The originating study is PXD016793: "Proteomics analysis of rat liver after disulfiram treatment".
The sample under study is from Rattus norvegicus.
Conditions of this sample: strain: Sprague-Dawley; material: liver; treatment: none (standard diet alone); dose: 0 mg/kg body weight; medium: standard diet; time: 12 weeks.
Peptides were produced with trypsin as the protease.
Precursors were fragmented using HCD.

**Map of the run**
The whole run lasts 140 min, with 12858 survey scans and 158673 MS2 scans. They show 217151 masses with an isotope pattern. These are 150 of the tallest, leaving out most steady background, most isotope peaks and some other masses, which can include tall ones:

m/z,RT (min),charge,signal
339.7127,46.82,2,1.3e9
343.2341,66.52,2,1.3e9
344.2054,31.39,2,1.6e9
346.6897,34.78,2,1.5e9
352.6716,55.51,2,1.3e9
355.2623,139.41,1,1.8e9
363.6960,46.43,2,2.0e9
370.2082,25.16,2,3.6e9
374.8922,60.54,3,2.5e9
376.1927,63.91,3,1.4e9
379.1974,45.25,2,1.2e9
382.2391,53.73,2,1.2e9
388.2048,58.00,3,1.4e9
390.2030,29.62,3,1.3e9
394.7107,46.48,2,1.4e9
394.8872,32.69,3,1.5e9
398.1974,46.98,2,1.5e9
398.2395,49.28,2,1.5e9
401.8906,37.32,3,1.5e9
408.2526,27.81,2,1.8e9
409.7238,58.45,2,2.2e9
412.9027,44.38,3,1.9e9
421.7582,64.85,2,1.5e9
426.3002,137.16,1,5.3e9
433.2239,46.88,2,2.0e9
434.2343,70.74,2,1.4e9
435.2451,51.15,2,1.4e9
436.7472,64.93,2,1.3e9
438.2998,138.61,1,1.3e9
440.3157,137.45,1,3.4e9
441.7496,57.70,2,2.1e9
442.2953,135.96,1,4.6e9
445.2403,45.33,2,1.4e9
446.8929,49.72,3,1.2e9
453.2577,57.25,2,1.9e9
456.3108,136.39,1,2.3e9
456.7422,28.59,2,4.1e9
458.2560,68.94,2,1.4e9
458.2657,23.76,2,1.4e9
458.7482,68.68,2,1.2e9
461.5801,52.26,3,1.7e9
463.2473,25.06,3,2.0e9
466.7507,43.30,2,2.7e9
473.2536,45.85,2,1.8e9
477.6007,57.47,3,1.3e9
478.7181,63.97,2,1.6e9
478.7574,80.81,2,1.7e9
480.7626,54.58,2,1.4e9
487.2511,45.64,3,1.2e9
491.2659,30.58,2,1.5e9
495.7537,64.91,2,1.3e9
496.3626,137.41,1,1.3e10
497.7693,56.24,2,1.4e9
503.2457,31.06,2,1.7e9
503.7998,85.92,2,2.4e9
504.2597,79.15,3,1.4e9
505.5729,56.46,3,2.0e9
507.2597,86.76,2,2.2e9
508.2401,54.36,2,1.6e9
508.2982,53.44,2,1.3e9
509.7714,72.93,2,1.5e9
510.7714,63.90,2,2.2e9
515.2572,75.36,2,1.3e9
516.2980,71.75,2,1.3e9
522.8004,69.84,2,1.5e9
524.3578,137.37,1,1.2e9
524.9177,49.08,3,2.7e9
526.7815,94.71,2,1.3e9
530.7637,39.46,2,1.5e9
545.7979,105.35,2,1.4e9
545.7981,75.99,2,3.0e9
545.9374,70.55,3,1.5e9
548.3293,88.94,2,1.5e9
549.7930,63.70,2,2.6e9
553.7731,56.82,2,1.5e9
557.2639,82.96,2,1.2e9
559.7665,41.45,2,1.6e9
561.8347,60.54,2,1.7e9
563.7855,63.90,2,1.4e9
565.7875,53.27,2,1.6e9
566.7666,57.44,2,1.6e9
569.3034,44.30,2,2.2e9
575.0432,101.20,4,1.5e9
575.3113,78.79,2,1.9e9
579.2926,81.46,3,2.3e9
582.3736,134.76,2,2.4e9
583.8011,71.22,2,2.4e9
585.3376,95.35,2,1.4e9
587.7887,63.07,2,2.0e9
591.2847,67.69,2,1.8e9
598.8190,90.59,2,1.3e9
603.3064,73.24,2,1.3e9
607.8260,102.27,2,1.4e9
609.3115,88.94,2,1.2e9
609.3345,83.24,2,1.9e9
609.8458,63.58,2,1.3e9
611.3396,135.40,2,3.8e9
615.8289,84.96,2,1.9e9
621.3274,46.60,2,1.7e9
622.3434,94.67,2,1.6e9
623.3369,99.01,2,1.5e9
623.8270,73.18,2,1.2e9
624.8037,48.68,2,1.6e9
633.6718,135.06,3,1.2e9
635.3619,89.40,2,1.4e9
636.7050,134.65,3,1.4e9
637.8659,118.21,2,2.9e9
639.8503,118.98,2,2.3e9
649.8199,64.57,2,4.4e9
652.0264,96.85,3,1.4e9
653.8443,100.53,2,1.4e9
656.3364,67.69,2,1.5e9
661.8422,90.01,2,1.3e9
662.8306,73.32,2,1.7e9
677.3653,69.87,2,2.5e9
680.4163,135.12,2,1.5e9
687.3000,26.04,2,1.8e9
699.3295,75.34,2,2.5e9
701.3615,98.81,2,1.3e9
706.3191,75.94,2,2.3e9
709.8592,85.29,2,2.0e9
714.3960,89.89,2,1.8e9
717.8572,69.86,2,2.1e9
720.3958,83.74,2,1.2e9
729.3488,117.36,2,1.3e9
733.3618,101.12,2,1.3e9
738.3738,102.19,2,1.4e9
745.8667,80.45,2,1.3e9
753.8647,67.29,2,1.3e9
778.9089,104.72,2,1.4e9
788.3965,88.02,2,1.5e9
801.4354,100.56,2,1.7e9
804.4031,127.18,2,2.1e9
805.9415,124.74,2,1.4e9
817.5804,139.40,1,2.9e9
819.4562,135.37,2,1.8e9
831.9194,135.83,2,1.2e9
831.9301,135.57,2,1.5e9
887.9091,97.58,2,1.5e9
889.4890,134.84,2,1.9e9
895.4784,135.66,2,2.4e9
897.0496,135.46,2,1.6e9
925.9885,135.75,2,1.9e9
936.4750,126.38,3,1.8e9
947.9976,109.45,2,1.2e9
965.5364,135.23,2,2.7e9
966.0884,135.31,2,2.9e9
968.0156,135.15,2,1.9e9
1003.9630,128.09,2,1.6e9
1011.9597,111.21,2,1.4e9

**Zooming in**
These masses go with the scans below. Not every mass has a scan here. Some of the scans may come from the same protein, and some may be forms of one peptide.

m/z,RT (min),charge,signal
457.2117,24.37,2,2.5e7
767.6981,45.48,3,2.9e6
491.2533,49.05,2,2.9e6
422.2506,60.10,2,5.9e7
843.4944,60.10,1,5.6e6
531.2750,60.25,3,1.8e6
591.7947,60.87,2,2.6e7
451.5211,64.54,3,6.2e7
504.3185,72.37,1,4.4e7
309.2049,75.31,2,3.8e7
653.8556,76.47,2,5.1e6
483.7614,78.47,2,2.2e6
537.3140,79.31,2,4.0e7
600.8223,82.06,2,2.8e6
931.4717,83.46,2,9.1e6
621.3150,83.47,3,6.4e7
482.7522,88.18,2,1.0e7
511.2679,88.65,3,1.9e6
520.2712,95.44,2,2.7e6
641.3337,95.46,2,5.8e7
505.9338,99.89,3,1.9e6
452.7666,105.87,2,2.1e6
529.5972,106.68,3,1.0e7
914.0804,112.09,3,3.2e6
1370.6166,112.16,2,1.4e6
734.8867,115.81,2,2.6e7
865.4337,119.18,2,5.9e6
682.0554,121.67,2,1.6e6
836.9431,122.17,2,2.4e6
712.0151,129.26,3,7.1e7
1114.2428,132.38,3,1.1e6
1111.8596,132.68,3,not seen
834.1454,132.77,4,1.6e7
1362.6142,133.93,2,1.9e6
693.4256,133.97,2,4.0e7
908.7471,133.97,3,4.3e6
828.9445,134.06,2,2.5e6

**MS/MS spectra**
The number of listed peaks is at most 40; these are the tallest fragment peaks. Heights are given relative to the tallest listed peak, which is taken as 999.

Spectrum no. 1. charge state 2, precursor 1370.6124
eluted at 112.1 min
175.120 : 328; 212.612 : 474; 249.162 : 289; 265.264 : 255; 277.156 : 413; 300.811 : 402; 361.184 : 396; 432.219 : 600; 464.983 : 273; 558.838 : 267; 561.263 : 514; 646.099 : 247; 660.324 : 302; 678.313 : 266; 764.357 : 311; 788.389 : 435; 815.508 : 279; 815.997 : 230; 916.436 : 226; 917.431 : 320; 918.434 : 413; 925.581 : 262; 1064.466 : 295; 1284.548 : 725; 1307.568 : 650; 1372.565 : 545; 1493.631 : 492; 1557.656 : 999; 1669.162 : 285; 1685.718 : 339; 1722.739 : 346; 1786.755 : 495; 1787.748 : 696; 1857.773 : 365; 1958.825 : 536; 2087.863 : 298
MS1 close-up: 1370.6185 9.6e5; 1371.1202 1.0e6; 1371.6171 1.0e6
Fragment assignments: y1 175.12 | a2 249.16 | b2 277.16 | y3 361.18 | y4 432.22 | y5 561.26 | y6 660.32 | b7-H2O 764.36 | y8 788.39 | y9 917.43 | y10 1064.47 | y12 1284.55 | y14 1557.66 | y15 1685.72 | y16 1786.76 | y16 isotope 1787.75 | y17 1857.77 | y18 1958.83 | y19 2087.86
Plausible peptides:
- IYFAGTETATQWSGYM(+15.99)EGAVEAGER, probability 0.99
From: Amine oxidase [flavin-containing] A (Maoa, P21396)

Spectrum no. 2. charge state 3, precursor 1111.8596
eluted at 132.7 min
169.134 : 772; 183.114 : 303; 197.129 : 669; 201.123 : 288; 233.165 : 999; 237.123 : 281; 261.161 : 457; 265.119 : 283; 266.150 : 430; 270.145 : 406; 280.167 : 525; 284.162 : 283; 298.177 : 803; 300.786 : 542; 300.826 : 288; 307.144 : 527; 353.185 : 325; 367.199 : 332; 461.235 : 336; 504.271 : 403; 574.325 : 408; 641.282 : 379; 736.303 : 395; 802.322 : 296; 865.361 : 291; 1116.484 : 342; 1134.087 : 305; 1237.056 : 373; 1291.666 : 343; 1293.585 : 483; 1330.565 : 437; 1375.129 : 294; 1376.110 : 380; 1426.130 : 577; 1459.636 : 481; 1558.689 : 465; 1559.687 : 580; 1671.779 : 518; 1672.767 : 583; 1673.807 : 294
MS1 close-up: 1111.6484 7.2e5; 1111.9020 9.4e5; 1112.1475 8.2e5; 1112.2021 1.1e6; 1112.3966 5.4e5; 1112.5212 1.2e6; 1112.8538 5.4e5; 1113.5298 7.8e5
Fragment assignments: b2-H2O 183.11 | b2 201.12 | int SPV-H2O 266.15 | b3-H2O 270.15 | int PVT-H2O 280.17 | int SPV 284.16 | int PVT 298.18 | y2 307.14 | b4-H2O 367.20 | int PVTYI 574.33 | y5 736.30 | y6 865.36 | y20^2+ 1237.06 | y21^2+ 1293.59 | y10 1330.57 | y22^2+ 1375.13 | y11 1459.64 | y12 1558.69 | y12 isotope 1559.69 | y13 1671.78
Plausible peptides:
- LSSPVTYIDQTDDNIIVETLNHEHYEC(+57.02)K, probability 0.90
From: Amine oxidase [flavin-containing] A (Maoa, P21396)

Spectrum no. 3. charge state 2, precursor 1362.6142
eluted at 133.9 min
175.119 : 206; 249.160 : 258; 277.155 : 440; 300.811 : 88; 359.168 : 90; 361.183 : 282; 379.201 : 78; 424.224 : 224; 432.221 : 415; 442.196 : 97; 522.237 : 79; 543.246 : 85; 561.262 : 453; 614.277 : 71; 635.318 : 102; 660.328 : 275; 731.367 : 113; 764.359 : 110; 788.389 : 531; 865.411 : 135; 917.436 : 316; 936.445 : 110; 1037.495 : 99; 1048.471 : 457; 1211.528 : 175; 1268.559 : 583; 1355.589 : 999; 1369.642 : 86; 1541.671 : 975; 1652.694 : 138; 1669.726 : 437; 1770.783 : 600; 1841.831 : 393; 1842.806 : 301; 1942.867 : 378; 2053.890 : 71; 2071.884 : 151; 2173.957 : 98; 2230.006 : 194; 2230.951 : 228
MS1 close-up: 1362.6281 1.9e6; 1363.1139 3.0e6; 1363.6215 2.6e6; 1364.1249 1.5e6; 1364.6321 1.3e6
Compared with scan 1, the neutral mass is about 16.00 Da lighter. Shared peaks include that scan's b2, y1, y3, y4, y5, y6, y8 and y9. Moved by the same mass: scan 1's y10 to 1048.47, y12 to 1268.56, y14 to 1541.67, y15 to 1669.73, y16 to 1770.78.
Fragment assignments: y1 175.12 | a2 249.16 | b2 277.16 | y3 361.18 | b3 424.22 | y4 432.22 | y5-H2O 543.25 | y5 561.26 | b6-H2O 635.32 | y6 660.33 | y7 731.37 | b7-H2O 764.36 | y8 788.39 | b8-H2O 865.41 | y9 917.44 | b9-H2O 936.45 | b10-H2O 1037.50 | y10 1048.47 | y11 1211.53 | y12 1268.56 | y13 1355.59 | b12 1369.64 | y14 1541.67 | y15-NH3 1652.69 | y15 1669.73 | y16 1770.78 | y17 1841.83 | y18 1942.87 | y19-H2O 2053.89 | y19 2071.88
Plausible peptides:
- IYFAGTETATQWSGYMEGAVEAGER, probability 0.99
From: Amine oxidase [flavin-containing] A (Maoa, P21396)

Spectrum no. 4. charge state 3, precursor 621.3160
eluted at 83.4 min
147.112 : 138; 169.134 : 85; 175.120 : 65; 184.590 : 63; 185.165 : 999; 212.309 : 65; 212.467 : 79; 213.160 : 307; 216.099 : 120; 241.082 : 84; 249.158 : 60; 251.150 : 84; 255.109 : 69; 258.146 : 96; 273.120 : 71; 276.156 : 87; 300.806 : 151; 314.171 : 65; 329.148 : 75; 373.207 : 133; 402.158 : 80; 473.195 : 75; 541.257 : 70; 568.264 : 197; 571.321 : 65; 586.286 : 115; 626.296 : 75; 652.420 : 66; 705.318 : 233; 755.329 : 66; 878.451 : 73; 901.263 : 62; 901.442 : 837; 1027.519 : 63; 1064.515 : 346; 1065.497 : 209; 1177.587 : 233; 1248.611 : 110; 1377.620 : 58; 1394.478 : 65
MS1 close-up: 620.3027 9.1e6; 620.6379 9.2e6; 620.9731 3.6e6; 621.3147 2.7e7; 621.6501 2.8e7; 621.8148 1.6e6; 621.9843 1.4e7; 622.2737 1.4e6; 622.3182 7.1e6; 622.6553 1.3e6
Fragment assignments: y1 147.11 | a2 185.17 | b2 213.16 | int SQ 216.10 | int GSQ-H2O 255.11 | y2-H2O 258.15 | int GSQ 273.12 | y2 276.16 | int EAL 314.17 | int QEA 329.15 | y4 568.26 | int PVHYE 626.30 | y5 705.32 | y7 901.44 | y8 1064.52 | y9 1177.59 | y10 1248.61
Plausible peptides:
- VLGSQEALYPVHYEEK, probability 0.99
From: Amine oxidase [flavin-containing] A (Maoa, P21396)

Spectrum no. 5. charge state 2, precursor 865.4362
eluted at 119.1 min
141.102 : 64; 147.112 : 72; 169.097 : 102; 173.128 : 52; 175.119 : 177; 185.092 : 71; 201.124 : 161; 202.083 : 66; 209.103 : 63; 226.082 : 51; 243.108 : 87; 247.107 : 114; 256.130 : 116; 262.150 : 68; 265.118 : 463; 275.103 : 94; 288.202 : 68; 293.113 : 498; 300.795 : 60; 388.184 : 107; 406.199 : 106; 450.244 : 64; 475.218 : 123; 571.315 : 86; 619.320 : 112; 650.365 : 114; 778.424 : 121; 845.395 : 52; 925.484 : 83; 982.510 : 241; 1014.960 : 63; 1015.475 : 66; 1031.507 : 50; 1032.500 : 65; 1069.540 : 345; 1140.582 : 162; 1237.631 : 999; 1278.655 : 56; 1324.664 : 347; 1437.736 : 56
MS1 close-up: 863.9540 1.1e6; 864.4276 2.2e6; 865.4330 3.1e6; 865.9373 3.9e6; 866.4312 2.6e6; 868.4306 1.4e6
Fragment assignments: int PA-CO 141.10 | int PA 169.10 | int LS-CO 173.13 | y1 175.12 | int SP 185.09 | int LS 201.12 | int SPA 256.13 | a2 265.12 | b2-H2O 275.10 | b2 293.11 | b3-H2O 388.18 | b3 406.20 | y3 450.24 | b4-H2O 475.22 | y11^2+ 619.32 | y5 650.37 | y6 778.42 | y7 925.48 | y8 982.51 | y9 1069.54 | y10 1140.58 | y11 1237.63 | y12 1324.66 | y13 1437.74
Plausible peptides:
- EYLSPASGFQSLQFR, probability 0.90
From: Tryptophan 2,3-dioxygenase (Tdo2, P21643)

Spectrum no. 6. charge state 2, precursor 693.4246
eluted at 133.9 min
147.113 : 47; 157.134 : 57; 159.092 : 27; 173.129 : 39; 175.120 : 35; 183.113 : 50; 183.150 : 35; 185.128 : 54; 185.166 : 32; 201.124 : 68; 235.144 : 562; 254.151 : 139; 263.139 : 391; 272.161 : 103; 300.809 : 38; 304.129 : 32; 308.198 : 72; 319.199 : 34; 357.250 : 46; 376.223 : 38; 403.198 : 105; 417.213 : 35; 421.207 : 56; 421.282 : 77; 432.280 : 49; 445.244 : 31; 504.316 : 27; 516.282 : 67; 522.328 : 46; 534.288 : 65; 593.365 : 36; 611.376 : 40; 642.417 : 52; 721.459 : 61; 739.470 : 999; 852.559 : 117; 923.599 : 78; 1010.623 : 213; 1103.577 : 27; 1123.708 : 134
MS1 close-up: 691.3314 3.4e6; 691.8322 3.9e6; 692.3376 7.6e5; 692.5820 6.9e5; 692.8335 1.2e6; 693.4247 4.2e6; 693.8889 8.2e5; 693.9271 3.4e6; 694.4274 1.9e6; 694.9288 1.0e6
Fragment assignments: y1 147.11 | int AI-CO 157.13 | int AI 185.13 | y2-NH3 201.12 | a2 235.14 | int ISA-H2O 254.15 | b2 263.14 | int ISA 272.16 | int IPP 308.20 | y3 319.20 | b3 376.22 | int IPPI 421.28 | y4 432.28 | b4-H2O 445.24 | b5-H2O 516.28 | int PPILT 522.33 | b5 534.29 | int PPILTA 593.37 | y6 642.42 | y7-H2O 721.46 | y7 739.47 | y8 852.56 | y9 923.60 | y10 1010.62 | y11 1123.71
Plausible peptides:
- YVISAIPPILTAK, probability 0.99
From: Amine oxidase [flavin-containing] A (Maoa, P21396)

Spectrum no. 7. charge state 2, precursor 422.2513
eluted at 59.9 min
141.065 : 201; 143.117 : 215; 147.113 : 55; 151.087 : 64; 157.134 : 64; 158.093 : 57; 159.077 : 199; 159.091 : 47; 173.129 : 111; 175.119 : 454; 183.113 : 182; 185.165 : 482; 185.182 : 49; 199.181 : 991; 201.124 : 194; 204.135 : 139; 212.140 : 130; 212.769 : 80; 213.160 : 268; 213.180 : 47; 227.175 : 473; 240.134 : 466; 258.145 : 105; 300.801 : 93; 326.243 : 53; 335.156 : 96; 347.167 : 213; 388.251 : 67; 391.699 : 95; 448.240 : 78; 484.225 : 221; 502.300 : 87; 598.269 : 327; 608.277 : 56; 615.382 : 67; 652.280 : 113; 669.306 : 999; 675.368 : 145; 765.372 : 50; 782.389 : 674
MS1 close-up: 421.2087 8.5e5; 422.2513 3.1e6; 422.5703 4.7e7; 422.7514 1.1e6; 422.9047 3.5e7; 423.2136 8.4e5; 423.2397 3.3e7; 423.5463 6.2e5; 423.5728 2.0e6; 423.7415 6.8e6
Fragment assignments: y1 147.11 | a2 201.12 | y2 204.14 | y4 388.25 | y5 502.30 | y6 615.38
Plausible peptides:
- EVLNALGK, probability 0.85
From: Amine oxidase [flavin-containing] A (Maoa, P21396)
Probably mixed in: GTVIIIANHGDR [z=3] - b2 159.08 | y1 175.12 | b3 258.15 | y3 347.17 | y4 484.23 | y5 598.27 | y6 669.31 | y7 782.39

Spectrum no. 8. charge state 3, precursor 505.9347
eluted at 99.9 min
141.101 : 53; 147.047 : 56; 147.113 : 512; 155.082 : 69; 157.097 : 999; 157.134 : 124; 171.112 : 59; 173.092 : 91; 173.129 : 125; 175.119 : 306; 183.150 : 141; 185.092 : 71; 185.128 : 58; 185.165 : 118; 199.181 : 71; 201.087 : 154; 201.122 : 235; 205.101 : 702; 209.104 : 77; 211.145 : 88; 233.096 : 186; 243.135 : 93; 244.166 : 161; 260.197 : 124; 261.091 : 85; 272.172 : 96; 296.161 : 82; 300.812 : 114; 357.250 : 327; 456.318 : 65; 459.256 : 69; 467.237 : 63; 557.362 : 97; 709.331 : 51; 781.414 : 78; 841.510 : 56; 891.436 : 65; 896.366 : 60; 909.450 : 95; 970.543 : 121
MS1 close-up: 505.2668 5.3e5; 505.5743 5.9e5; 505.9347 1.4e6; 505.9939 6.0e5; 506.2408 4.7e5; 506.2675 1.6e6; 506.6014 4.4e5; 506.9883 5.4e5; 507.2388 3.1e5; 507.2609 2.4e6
Fragment assignments: y1 147.11 | a2 205.10 | b2 233.10 | y2 260.20 | y3 357.25 | y4 456.32 | y5 557.36 | y8 970.54
Plausible peptides:
- TMEALEFHTVPLK, probability 0.99
From: Galectin-3-binding protein (Lgals3bp, O70513)

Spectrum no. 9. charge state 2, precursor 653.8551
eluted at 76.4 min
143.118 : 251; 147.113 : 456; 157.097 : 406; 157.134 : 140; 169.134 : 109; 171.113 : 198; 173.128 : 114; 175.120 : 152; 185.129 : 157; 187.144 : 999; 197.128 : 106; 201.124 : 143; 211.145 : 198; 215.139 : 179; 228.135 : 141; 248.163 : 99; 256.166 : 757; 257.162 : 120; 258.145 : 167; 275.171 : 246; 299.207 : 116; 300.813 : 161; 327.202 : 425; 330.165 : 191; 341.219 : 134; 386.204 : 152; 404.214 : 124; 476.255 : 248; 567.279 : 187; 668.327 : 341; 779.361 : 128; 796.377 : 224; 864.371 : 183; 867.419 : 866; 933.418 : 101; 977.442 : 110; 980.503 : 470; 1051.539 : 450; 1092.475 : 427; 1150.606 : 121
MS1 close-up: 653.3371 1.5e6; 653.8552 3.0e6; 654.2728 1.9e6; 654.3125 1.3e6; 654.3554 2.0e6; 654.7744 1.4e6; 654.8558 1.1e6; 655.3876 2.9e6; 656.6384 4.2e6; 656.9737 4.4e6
Fragment assignments: int VA-CO 143.12 | y1 147.11 | b2 157.10 | int AL-CO 157.13 | int VA 171.11 | int AL 185.13 | b3 256.17 | y2-H2O 257.16 | y2-NH3 258.15 | y2 275.17 | a4 299.21 | b4 327.20 | y3-H2O 386.20 | y3 404.21 | y4 567.28 | y5 668.33 | y6-NH3 779.36 | y6 796.38 | y7 867.42 | y8 980.50 | y9 1051.54 | y10 1150.61
Plausible peptides:
- GVVALAQTYEQK, probability 0.99
From: Aldo-keto reductase family 1 member C3-like 1 (Akr1c3l1, F1LU12)
Probably mixed in: TIDLC(+57.02)NNPMTK [z=2] - b2 215.14 | b3 330.17 | y4 476.26 | y7 864.37 | y9 1092.48

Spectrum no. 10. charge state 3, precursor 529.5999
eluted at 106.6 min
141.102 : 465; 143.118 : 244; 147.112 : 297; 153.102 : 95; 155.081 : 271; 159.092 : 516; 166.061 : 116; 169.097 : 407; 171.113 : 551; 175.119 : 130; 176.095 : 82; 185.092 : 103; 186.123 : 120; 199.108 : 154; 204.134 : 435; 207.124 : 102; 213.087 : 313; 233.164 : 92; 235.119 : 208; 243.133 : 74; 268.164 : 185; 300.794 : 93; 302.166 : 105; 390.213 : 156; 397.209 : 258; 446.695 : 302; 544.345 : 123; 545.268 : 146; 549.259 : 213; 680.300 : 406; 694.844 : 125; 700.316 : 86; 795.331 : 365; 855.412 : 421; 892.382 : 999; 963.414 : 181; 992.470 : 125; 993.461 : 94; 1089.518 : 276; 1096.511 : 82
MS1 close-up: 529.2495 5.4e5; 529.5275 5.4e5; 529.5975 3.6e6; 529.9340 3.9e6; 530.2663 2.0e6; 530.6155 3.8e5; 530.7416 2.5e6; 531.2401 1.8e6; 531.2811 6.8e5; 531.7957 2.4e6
Fragment assignments: y1 147.11 | Imm-W 159.09 | a2 171.11 | y2-H2O 186.12 | b2 199.11 | y2 204.13 | int PGL 268.16 | y3 390.21 | int PGLE 397.21 | y9^2+ 545.27 | y12^2+ 694.84 | int PHGFNF 700.32 | y7 855.41 | y8 992.47 | y9 1089.52
Plausible peptides:
- TPGLEPHGFNFWGK, probability 0.90
From: Tryptophan 2,3-dioxygenase (Tdo2, P21643)

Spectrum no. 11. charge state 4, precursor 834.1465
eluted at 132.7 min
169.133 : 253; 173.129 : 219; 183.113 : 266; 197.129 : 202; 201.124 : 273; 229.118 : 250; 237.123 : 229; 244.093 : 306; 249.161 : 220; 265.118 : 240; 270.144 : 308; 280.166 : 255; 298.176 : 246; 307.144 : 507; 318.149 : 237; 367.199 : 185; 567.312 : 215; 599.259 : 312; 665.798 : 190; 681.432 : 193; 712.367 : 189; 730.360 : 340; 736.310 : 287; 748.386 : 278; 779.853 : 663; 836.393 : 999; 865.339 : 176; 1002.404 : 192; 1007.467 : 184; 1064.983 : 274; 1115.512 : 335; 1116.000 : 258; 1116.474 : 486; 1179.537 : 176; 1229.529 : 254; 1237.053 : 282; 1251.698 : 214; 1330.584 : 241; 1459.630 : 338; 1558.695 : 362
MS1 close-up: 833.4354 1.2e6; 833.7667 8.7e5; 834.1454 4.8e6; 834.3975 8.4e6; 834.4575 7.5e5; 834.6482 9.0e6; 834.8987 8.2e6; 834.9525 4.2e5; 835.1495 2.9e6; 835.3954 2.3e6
Same neutral mass as scan 2, at another charge and at about the same time. Shared peaks include scan 2's b2, y2, y5, y10, y11, y12 and y20^2+.
Fragment assignments: int PV-CO 169.13 | a2 173.13 | b2-H2O 183.11 | int PV 197.13 | b2 201.12 | int ID 229.12 | int TY-CO 237.12 | int DQ 244.09 | int TY 265.12 | b3-H2O 270.14 | int PVT-H2O 280.17 | int PVT 298.18 | y2 307.14 | b4-H2O 367.20 | b6-H2O 567.31 | y4 599.26 | y10^2+ 665.80 | y5 736.31 | b7 748.39 | y12^2+ 779.85 | y13^2+ 836.39 | y6 865.34 | y7 1002.40 | y16^2+ 1007.47 | y17^2+ 1064.98 | y18^2+ 1115.51 | y19^2+ 1179.54 | y9 1229.53 | y20^2+ 1237.05 | y10 1330.58 | y11 1459.63 | y12 1558.70
Plausible peptides:
- LSSPVTYIDQTDDNIIVETLNHEHYEC(+57.02)K, probability 0.99
From: Amine oxidase [flavin-containing] A (Maoa, P21396)

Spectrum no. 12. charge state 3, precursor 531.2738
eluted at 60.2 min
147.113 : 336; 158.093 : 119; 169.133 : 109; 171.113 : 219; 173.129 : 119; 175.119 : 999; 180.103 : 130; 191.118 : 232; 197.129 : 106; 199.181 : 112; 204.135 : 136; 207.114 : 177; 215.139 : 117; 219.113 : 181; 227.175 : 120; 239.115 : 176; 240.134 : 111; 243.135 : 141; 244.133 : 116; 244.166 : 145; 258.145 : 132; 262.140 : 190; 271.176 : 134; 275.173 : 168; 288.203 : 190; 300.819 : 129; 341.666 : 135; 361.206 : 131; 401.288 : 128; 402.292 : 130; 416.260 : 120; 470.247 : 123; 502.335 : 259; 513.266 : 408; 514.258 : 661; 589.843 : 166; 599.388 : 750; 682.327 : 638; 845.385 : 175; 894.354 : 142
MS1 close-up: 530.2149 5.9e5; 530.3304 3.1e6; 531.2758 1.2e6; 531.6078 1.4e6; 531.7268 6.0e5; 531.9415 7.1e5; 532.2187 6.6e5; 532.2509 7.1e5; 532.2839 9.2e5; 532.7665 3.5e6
Fragment assignments: y1-NH3 158.09 | a2 169.13 | y1 175.12 | b2 197.13 | y2-NH3 271.18 | y2 288.20 | y3 401.29 | y4 502.34 | y5 599.39
Plausible peptides:
- VPEHTQADDPTLLR, probability 0.90
From: Translation initiation factor eIF2B subunit delta (Eif2b4, Q63186)

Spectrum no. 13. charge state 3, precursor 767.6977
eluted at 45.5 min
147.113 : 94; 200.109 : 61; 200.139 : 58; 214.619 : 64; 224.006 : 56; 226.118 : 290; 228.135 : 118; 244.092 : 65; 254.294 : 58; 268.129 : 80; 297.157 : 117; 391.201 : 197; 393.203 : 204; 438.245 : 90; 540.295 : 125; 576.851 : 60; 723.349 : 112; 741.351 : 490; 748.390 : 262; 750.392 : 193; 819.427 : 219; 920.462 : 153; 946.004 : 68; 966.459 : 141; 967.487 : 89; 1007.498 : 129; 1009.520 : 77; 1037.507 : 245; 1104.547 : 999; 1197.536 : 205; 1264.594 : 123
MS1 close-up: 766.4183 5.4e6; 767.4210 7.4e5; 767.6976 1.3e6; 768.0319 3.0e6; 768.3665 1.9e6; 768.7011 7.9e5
Fragment assignments: y1 147.11 | int PQ 226.12 | b3-H2O 297.16 | b8-H2O 723.35 | b8 741.35 | y8 748.39 | y9 819.43 | y10 920.46 | b10 966.46 | y11 1007.50 | b11 1037.51 | y12 1104.55 | b12 1197.54 | y13 1264.59
Plausible peptides:
- KGEQGGPSPQAC(+57.02)PSTAGEATSGVK, probability 0.90
From: Translation initiation factor eIF2B subunit delta (Eif2b4, Q63186)

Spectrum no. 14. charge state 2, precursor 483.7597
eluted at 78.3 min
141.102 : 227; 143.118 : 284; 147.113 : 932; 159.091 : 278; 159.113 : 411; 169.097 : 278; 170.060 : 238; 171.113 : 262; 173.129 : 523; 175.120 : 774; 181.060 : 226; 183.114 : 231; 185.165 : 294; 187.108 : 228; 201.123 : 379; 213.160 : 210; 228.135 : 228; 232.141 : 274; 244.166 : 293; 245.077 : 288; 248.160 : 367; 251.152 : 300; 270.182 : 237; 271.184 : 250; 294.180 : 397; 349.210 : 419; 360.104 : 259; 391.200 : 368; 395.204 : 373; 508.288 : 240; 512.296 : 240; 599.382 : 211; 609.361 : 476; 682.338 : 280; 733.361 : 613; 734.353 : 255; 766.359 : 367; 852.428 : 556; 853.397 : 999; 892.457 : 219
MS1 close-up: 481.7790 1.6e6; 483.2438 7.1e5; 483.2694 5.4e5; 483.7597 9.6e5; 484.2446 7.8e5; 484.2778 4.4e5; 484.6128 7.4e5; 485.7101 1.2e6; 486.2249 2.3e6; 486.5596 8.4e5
Fragment assignments: y1 147.11 | b2 245.08 | y2 248.16 | y3 349.21 | y5 609.36
Plausible peptides:
- EDIFLTTK, probability 0.50
- EDIFITTK, probability 0.50
From: Aldo-keto reductase family 1 member C3-like 1 (Akr1c3l1, F1LU12)

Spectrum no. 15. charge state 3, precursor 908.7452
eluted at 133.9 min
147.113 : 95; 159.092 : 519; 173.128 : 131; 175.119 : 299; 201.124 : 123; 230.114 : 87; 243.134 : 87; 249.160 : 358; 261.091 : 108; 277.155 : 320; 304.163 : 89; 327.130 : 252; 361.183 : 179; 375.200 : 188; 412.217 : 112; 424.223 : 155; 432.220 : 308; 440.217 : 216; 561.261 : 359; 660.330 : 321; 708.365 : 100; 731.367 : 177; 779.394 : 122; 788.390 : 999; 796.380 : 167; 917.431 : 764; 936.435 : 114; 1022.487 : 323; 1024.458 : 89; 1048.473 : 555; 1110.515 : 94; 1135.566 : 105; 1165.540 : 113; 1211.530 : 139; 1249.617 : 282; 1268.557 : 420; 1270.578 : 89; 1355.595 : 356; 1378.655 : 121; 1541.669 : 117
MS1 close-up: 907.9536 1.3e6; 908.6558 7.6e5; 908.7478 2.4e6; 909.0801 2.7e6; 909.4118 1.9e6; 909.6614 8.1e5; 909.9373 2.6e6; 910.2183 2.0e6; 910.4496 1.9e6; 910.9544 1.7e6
The same neutral mass as scan 3, in a different charge state and at about the same time. Recurring here: that scan's y7, y8, y9, y10, y11, y12, y13 and y14.
Fragment assignments: Imm-W 159.09 | y1 175.12 | int TQ 230.11 | a2 249.16 | int ME 261.09 | b2 277.16 | y2 304.16 | y3 361.18 | b3 424.22 | y4 432.22 | y5 561.26 | y6 660.33 | y7 731.37 | y8 788.39 | y9 917.43 | y10 1048.47 | y11 1211.53 | y12 1268.56 | y13 1355.60 | y14 1541.67
Plausible peptides:
- IYFAGTETATQWSGYMEGAVEAGER, probability 0.99
From: Amine oxidase [flavin-containing] A (Maoa, P21396)

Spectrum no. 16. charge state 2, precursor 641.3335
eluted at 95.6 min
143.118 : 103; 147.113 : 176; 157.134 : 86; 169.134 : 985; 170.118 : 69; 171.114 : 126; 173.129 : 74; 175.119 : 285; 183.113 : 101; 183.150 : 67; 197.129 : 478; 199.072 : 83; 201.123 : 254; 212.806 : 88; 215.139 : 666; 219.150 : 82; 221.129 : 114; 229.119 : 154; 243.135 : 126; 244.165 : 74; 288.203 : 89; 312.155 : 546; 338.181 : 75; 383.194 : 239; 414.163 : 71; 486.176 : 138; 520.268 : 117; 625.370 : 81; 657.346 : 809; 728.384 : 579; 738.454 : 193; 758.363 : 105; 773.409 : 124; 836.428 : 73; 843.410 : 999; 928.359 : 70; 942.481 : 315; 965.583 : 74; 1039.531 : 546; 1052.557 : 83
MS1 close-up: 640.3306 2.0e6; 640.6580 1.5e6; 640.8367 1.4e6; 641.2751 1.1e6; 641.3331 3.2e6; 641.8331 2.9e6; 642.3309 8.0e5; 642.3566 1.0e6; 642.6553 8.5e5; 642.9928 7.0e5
Fragment assignments: int PV-CO 169.13 | y1 175.12 | int PV 197.13 | a2 215.14 | b2 243.14 | int PVD 312.16 | int PVDA 383.19 | y9^2+ 520.27 | y5 657.35 | y6 728.38 | y7 843.41 | y8 942.48 | y9 1039.53
Plausible peptides:
- EIPVDAPWQAR, probability 0.99
From: Amine oxidase [flavin-containing] A (Maoa, P21396)

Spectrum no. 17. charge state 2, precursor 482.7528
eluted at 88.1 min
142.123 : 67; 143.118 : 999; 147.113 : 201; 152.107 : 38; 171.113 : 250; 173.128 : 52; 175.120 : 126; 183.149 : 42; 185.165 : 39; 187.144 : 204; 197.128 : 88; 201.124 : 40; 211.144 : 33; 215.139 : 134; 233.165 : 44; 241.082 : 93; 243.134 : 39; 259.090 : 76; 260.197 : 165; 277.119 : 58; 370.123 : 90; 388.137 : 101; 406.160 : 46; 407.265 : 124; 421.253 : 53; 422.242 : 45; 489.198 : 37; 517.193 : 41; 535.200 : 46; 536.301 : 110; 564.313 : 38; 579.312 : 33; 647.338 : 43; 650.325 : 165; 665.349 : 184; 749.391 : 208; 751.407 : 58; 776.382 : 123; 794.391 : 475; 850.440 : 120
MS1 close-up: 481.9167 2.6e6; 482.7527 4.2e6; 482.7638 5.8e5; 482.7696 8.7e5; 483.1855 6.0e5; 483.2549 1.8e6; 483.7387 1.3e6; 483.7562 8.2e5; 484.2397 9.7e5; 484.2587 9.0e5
Fragment assignments: a2 143.12 | y1 147.11 | b2 171.11 | int EE-H2O 241.08 | int LE 243.13 | int EE 259.09 | y2 260.20 | int EF 277.12 | int EEE-H2O 370.12 | int EEE 388.14 | int EEF 406.16 | y3 407.27 | int EEEF 535.20 | y5-H2O 647.34 | y5 665.35 | y6-H2O 776.38 | y6 794.39
Plausible peptides:
- GLEEEFLK, probability 0.99
From: Tryptophan 2,3-dioxygenase (Tdo2, P21643)
Probably mixed in: LTVNDFVR [z=2] - y1 175.12 | b2 215.14 | y3 421.25 | y5 650.33 | y6 749.39 | y7 850.44

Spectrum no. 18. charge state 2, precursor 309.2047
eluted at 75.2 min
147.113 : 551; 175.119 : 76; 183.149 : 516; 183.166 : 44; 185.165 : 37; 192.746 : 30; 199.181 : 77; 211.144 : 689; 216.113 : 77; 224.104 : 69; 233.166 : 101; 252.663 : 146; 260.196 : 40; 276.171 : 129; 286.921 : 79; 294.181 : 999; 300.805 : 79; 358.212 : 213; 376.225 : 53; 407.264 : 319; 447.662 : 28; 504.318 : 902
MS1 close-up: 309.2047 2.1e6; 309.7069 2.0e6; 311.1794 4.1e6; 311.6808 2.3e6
Fragment assignments: none made
Plausible peptides: unknown

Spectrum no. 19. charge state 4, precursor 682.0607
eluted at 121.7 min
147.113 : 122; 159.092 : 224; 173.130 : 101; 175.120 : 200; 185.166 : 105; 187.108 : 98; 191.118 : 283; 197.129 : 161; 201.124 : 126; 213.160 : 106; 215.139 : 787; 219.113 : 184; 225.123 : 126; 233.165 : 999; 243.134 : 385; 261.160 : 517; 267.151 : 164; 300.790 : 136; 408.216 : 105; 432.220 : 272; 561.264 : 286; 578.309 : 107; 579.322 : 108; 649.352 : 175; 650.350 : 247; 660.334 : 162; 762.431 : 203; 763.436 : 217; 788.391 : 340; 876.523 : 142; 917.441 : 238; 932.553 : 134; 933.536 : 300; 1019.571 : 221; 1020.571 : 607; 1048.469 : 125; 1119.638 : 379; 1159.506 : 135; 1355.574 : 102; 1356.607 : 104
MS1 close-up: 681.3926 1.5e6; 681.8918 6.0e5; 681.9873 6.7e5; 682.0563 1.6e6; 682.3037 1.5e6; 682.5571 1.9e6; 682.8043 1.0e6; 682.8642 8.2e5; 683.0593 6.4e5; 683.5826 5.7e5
Fragment assignments: Imm-W 159.09 | y1 175.12 | y4 432.22 | y5 561.26 | y6 660.33 | y8 788.39 | y9 917.44 | y10 1048.47
Plausible peptides:
- IYFAGTETATQWSGYMEGAVEAGER isolated at M+1, probability 0.85
- IYFAGTETATQ(+0.98)WSGYMEGAVEAGER, probability 0.05
From: Amine oxidase [flavin-containing] A (Maoa, P21396)

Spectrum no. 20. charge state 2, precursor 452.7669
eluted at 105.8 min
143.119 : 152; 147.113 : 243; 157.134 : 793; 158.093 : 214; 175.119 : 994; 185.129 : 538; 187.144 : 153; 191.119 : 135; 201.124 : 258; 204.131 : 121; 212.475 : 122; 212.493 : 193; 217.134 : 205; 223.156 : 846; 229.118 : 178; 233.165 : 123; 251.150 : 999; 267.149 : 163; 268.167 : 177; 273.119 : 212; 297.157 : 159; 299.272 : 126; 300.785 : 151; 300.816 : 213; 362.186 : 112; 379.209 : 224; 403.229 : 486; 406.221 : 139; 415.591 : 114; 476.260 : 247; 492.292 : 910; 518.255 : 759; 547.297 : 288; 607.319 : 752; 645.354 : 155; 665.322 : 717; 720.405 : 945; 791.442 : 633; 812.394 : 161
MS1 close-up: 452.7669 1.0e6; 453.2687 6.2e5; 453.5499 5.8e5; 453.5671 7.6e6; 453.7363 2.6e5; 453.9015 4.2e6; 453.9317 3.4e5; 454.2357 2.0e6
Fragment assignments: a2 157.13 | y1-NH3 158.09 | y1 175.12 | b2 185.13 | int ID-CO 201.12 | int ID 229.12 | y3-NH3 362.19 | y3 379.21 | y4 492.29 | y5 607.32 | y6 720.41 | y7 791.44
Plausible peptides:
- IAIDIGFR, probability 0.99
From: Aldo-keto reductase family 1 member C3-like 1 (Akr1c3l1, F1LU12)
Probably mixed in: HIPGAAFFDIDR [z=3] - b2 251.15 | y3 403.23 | b5 476.26 | y4 518.26 | b6 547.30 | y5 665.32 | y6 812.39

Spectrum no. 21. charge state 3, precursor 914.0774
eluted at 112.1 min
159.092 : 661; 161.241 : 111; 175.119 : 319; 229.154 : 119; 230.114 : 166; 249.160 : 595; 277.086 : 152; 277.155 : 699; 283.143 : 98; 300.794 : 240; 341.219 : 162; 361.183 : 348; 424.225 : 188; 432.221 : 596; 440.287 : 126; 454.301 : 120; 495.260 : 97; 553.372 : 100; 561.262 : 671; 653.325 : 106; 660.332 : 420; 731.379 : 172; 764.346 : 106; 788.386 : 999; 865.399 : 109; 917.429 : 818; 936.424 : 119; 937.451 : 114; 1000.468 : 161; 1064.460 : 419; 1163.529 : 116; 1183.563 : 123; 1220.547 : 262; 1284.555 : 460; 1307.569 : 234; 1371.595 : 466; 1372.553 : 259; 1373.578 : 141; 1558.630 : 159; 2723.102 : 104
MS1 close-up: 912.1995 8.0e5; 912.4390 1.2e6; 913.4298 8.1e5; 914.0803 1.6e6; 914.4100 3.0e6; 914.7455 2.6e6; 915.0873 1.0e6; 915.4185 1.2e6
Same neutral mass as scan 1, in a different charge state and at about the same time. The peaks in common include that scan's y3, y4, y5, y6, y8, y9, y10 and y12.
Fragment assignments: Imm-W 159.09 | y1 175.12 | int TQ 230.11 | a2 249.16 | int M(+15.99)E 277.09 | b2 277.16 | y3 361.18 | b3 424.23 | y4 432.22 | b4 495.26 | y5 561.26 | b6 653.33 | y6 660.33 | y7 731.38 | y8 788.39 | b8-H2O 865.40 | y9 917.43 | y10-CH4SO 1000.47 | y10 1064.46 | y11-CH4SO 1163.53 | b11 1183.56 | y12-CH4SO 1220.55 | y12 1284.56 | y13 1371.60
Plausible peptides:
- IYFAGTETATQWSGYM(+15.99)EGAVEAGER, probability 0.99
From: Amine oxidase [flavin-containing] A (Maoa, P21396)

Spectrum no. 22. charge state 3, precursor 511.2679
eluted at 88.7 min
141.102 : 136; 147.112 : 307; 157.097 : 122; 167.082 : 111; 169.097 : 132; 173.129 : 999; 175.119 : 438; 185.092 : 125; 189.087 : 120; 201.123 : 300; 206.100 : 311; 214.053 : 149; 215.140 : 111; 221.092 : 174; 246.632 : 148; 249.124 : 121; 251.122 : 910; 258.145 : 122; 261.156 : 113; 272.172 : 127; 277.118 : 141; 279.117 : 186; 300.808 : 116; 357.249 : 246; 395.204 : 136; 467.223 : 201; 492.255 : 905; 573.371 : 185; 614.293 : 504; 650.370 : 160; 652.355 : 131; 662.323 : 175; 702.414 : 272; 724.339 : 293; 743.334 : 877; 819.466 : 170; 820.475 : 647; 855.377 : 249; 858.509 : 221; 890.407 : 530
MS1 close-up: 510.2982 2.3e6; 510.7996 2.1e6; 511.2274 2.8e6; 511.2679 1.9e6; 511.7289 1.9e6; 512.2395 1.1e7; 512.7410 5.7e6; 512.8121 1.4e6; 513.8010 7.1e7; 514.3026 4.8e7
Fragment assignments: y1 147.11 | b2-CH4SO 185.09 | a2 221.09 | y3 357.25
Plausible peptides:
- TM(+15.99)EALEFHTVPLK, probability 0.40
- MGHRTEGLEKFAR, probability 0.10
From: Galectin-3-binding protein (Lgals3bp, O70513), if the peptide is right
Probably mixed in: MFEFYER [z=2] - y1 175.12 | b2 279.12 | y3 467.22 | y4 614.29 | y5 743.33 | y6 890.41

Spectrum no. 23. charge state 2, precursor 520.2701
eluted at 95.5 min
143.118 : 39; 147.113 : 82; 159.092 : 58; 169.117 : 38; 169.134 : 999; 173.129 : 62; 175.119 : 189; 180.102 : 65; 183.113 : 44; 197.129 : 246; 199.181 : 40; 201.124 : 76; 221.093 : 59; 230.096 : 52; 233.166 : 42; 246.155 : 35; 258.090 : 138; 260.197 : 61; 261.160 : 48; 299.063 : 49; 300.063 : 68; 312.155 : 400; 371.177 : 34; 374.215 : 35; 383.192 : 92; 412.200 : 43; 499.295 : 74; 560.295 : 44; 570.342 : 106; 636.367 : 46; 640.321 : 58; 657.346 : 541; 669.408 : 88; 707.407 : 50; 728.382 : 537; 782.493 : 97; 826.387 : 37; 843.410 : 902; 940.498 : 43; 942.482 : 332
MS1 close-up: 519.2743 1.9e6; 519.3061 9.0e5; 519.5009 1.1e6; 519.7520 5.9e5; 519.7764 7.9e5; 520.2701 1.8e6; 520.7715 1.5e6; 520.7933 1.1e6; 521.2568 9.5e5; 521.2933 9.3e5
Compared with scan 16, this peptide measures about 242.13 Da lighter. The two peak together, so the shorter may have broken off the longer in the ion source. Recurring here: scan 16's y1, y5, y6, y7 and y8.
Fragment assignments: Imm-W 159.09 | a2 169.13 | y1 175.12 | b2 197.13 | y2 246.16 | b3 312.16 | y3 374.22 | b4 383.19 | int PWQ 412.20 | y4 560.30 | y5-NH3 640.32 | y5 657.35 | y6 728.38 | y7-NH3 826.39 | y7 843.41 | y8 942.48
Plausible peptides:
- PVDAPWQAR, probability 0.99
From: Amine oxidase [flavin-containing] A (Maoa, P21396)

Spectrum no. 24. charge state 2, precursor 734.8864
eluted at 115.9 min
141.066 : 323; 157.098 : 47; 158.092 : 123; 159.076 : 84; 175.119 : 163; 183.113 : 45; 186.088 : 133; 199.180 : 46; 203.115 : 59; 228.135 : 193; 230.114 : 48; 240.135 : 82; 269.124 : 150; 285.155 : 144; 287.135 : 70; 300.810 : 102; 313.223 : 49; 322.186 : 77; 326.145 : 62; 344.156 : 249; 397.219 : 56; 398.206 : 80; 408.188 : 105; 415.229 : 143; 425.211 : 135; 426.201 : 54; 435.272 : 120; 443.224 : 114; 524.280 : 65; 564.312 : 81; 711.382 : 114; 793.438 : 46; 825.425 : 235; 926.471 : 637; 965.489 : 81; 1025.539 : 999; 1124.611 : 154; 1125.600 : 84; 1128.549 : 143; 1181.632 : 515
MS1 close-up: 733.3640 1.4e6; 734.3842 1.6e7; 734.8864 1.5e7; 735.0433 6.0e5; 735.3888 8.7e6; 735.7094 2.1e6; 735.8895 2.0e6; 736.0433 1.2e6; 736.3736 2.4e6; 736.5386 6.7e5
Fragment assignments: b2-H2O 141.07 | int GV 157.10 | y1-NH3 158.09 | b2 159.08 | y1 175.12 | int QG 186.09 | int TQ 230.11 | b3-H2O 269.12 | int QGV 285.16 | b3 287.14 | y2 322.19 | b4-H2O 326.15 | b4 344.16 | a5 415.23 | b5-H2O 425.21 | b5-NH3 426.20 | y3 435.27 | b5 443.22 | b6-H2O 524.28 | y4 564.31 | y5 711.38 | y6 825.43 | y7 926.47 | y8 1025.54 | y9 1124.61 | y10 1181.63
Plausible peptides:
- GTQGVVTNFEIFR isolated at M+1, probability 0.90

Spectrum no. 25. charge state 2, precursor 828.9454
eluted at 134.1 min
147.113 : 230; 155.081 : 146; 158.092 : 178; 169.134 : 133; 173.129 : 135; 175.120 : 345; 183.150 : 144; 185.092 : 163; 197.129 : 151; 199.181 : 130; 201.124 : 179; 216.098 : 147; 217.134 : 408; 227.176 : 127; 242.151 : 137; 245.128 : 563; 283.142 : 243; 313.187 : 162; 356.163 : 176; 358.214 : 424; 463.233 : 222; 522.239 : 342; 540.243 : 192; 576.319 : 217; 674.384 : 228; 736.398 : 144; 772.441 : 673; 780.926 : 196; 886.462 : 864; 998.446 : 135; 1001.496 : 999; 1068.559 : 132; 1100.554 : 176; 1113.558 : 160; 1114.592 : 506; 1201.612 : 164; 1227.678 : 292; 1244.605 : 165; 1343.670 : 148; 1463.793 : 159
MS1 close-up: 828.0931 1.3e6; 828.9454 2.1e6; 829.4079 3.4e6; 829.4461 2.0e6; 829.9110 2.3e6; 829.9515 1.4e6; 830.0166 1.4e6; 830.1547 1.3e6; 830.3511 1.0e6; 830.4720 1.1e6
Fragment assignments: y1 147.11 | a2 158.09 | y2-NH3 201.12 | b3 283.14 | int PFL 358.21 | y5 463.23 | y6 576.32 | y14^2+ 736.40 | y8 772.44 | y10 1001.50 | y11 1114.59 | y12 1227.68
Plausible peptides:
- NAPFLLNDPVLGGMAK, probability 0.99
From: Aldo-keto reductase family 1 member C3-like 1 (Akr1c3l1, F1LU12)

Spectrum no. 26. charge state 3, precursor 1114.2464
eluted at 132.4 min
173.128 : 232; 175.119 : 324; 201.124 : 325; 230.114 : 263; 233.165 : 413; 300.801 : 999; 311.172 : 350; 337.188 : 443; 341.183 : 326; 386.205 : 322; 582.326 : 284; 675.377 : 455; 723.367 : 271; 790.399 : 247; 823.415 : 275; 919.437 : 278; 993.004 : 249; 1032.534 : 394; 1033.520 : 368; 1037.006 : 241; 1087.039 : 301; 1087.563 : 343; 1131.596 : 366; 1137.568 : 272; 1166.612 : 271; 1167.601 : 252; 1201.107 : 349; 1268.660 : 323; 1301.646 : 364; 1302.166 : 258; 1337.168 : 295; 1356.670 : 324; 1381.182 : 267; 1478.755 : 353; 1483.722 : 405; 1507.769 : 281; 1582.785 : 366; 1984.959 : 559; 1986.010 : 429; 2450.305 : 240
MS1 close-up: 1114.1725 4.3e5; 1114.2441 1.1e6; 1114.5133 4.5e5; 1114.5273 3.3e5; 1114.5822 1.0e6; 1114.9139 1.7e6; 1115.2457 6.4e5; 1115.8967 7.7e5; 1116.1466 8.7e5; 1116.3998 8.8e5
Fragment assignments: a2 173.13 | y1 175.12 | b2 201.12 | int TQ 230.11 | b3-H2O 311.17 | int GPVS 341.18 | b4 386.21 | b6 582.33 | y6 675.38 | b8-NH3 723.37 | y7 790.40 | b9-H2O 823.42 | y8 919.44 | y18^2+ 993.00 | y9 1032.53 | y20^2+ 1087.04 | y10 1131.60 | y22^2+ 1201.11 | y11 1268.66 | y13 1483.72 | b20 1986.01
Plausible peptides:
- VTQGPVSATVEVTSPTGFVQSHVLEDVSQSVR, probability 0.90
From: Synemin (Synm, G3V9G5)

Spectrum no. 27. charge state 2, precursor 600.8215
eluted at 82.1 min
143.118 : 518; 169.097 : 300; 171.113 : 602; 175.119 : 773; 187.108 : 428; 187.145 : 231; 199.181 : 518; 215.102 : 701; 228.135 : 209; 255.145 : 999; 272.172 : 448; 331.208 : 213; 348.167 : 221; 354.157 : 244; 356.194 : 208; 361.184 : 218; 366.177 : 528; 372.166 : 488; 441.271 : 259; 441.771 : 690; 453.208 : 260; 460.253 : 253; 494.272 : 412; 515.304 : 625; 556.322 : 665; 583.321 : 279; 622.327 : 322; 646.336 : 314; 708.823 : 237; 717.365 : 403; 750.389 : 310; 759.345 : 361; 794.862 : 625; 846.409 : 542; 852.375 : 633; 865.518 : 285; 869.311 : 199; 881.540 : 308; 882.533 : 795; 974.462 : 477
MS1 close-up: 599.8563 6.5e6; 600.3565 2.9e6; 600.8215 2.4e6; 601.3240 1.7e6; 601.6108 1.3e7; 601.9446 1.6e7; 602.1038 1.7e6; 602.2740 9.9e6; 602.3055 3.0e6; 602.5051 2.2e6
Fragment assignments: y1 175.12 | a2 199.18 | y3 361.18 | y4 460.25 | y5 646.34 | y6 717.37 | y7 846.41 | y8 974.46
Plausible peptides:
- ILQEAWVEGR, probability 0.99
From: Translation initiation factor eIF2B subunit delta (Eif2b4, Q63186)

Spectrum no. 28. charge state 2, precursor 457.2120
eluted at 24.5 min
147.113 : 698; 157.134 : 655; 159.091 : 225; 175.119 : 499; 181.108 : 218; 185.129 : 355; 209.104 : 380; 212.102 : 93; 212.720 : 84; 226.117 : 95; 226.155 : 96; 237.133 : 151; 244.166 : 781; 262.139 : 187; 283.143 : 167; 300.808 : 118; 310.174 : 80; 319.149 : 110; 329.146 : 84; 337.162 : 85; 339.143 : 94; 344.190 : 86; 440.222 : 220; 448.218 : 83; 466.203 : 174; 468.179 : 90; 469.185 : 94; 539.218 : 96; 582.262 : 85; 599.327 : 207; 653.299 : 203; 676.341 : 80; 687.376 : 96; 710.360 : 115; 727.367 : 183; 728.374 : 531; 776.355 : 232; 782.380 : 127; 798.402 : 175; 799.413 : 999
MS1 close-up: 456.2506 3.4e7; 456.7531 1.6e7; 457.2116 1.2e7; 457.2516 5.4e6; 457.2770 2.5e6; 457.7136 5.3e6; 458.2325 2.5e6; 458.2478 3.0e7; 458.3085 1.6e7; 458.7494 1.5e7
Fragment assignments: y1 147.11 | Imm-W 159.09 | a2 181.11 | b2 209.10 | y2 262.14 | b3-H2O 319.15 | int AQE 329.15 | b3 337.16 | y3 448.22 | b4 466.20 | y6 776.36
Plausible peptides:
- HAQEWDK, probability 0.99
From: Amine oxidase [flavin-containing] A (Maoa, P21396)

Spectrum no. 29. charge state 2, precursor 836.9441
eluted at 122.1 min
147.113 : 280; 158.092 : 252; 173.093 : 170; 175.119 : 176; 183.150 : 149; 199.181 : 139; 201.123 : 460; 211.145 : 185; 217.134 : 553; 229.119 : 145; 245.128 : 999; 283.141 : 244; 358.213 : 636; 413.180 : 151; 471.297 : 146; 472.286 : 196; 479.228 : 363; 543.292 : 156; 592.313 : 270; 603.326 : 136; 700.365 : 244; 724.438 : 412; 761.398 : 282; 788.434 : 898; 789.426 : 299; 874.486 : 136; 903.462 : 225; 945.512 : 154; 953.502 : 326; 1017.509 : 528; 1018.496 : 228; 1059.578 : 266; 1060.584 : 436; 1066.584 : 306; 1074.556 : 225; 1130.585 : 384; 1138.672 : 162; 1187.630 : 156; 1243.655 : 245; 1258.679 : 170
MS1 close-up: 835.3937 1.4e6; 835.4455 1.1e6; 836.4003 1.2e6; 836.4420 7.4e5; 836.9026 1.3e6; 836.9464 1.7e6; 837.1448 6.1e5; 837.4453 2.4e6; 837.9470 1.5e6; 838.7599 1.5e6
Against scan 25, the neutral mass is about 16.00 Da heavier. Shared peaks include scan 25's b3 and y1. Shifted by that mass: that scan's y5 to 479.23, y6 to 592.31, y8 to 788.43, y10 to 1017.51, y11 to 1130.59.
Fragment assignments: y1 147.11 | a2 158.09 | y2-NH3 201.12 | b3 283.14 | int PFL 358.21 | b4-NH3 413.18 | int PFLL 471.30 | y5 479.23 | b5 543.29 | y6 592.31 | int PFLLND 700.37 | y8-CH4SO 724.44 | y8 788.43 | y9 903.46 | y10-CH4SO 953.50 | y10 1017.51 | y11-CH4SO 1066.58 | y11 1130.59
Plausible peptides:
- NAPFLLNDPVLGGM(+15.99)AK, probability 0.99
From: Aldo-keto reductase family 1 member C3-like 1 (Akr1c3l1, F1LU12)

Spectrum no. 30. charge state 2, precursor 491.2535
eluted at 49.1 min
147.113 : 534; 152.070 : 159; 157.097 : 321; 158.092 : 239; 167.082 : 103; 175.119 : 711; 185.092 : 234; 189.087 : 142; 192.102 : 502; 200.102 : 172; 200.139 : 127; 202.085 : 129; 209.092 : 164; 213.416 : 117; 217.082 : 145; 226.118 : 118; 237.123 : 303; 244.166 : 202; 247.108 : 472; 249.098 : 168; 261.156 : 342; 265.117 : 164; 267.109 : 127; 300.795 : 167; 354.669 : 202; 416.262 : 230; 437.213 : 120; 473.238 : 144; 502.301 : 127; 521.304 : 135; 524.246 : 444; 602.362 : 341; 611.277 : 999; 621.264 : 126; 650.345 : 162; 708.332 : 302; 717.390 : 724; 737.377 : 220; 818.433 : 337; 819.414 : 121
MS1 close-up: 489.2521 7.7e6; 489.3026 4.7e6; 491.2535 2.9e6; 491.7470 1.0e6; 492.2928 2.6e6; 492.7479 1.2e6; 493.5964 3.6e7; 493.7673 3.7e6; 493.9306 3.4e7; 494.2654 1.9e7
Fragment assignments: y1-NH3 158.09 | y1 175.12 | a2 237.12 | b2-H2O 247.11 | b2 265.12 | y3 416.26 | y5 602.36 | y6 717.39 | y7 818.43
Plausible peptides:
- YTDSVLQR, probability 0.98
From: Synemin (Synm, G3V9G5)

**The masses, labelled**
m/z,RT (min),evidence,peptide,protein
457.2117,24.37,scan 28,HAQEWDK,Maoa
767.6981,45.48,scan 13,KGEQGGPSPQAC(+57.02)PSTAGEATSGVK,Eif2b4
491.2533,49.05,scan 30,YTDSVLQR,Synm
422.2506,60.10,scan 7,EVLNALGK,Maoa
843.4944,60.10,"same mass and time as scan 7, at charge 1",EVLNALGK,Maoa
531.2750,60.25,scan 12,VPEHTQADDPTLLR,Eif2b4
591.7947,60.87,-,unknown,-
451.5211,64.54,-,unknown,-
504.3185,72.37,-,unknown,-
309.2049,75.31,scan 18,unknown,-
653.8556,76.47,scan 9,GVVALAQTYEQK,Akr1c3l1
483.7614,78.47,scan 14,EDIFLTTK (I or L uncertain),Akr1c3l1
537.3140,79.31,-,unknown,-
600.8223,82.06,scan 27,ILQEAWVEGR,Eif2b4
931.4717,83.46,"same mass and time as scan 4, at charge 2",VLGSQEALYPVHYEEK,Maoa
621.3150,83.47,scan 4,VLGSQEALYPVHYEEK,Maoa
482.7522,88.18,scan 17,GLEEEFLK,Tdo2
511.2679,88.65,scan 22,TM(+15.99)EALEFHTVPLK (only a guess),"Lgals3bp, if the peptide is right"
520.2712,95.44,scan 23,PVDAPWQAR,Maoa
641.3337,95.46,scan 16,EIPVDAPWQAR,Maoa
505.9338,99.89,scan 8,TMEALEFHTVPLK,Lgals3bp
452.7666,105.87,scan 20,IAIDIGFR,Akr1c3l1
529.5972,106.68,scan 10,TPGLEPHGFNFWGK,Tdo2
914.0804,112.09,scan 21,IYFAGTETATQWSGYM(+15.99)EGAVEAGER,Maoa
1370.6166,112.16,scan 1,IYFAGTETATQWSGYM(+15.99)EGAVEAGER,Maoa
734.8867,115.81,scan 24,GTQGVVTNFEIFR isolated at M+1,-
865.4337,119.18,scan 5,EYLSPASGFQSLQFR,Tdo2
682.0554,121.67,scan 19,IYFAGTETATQWSGYMEGAVEAGER isolated at M+1,Maoa
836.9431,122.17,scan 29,NAPFLLNDPVLGGM(+15.99)AK,Akr1c3l1
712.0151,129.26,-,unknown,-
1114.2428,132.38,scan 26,VTQGPVSATVEVTSPTGFVQSHVLEDVSQSVR,Synm
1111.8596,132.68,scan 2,LSSPVTYIDQTDDNIIVETLNHEHYEC(+57.02)K,Maoa
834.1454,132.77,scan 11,LSSPVTYIDQTDDNIIVETLNHEHYEC(+57.02)K,Maoa
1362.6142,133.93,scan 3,IYFAGTETATQWSGYMEGAVEAGER,Maoa
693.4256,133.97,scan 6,YVISAIPPILTAK,Maoa
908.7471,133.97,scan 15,IYFAGTETATQWSGYMEGAVEAGER,Maoa
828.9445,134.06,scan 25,NAPFLLNDPVLGGMAK,Akr1c3l1

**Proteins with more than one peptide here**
- Scans 1, 2, 3, 4, 6, 7, 11, 15, 16, 19, 21, 23 and 28: 8 peptides of Amine oxidase [flavin-containing] A (Maoa, P21396). These scans cover residues 137-154, 240-280, 380-395, 430-454 and 458-465 of its 526 residues.
- Scans 5, 10 and 17: 3 peptides of Tryptophan 2,3-dioxygenase (Tdo2, P21643). These scans cover residues 145-159, 212-225 and 233-240 of its 406 residues.
- Scans 9, 14, 20, 25 and 29: 4 peptides of Aldo-keto reductase family 1 member C3-like 1 (Akr1c3l1, F1LU12). These scans cover residues 44-51, 81-88, 235-250 and 268-279 of its 327 residues.
- Scans 12, 13 and 27: 3 peptides of Translation initiation factor eIF2B subunit delta (Eif2b4, Q63186). These scans cover residues 119-142, 144-157 and 346-355 of its 524 residues.
- Scans 26 and 30: 2 peptides of Synemin (Synm, G3V9G5). These scans cover residues 344-351 and 1092-1123 of its 1557 residues.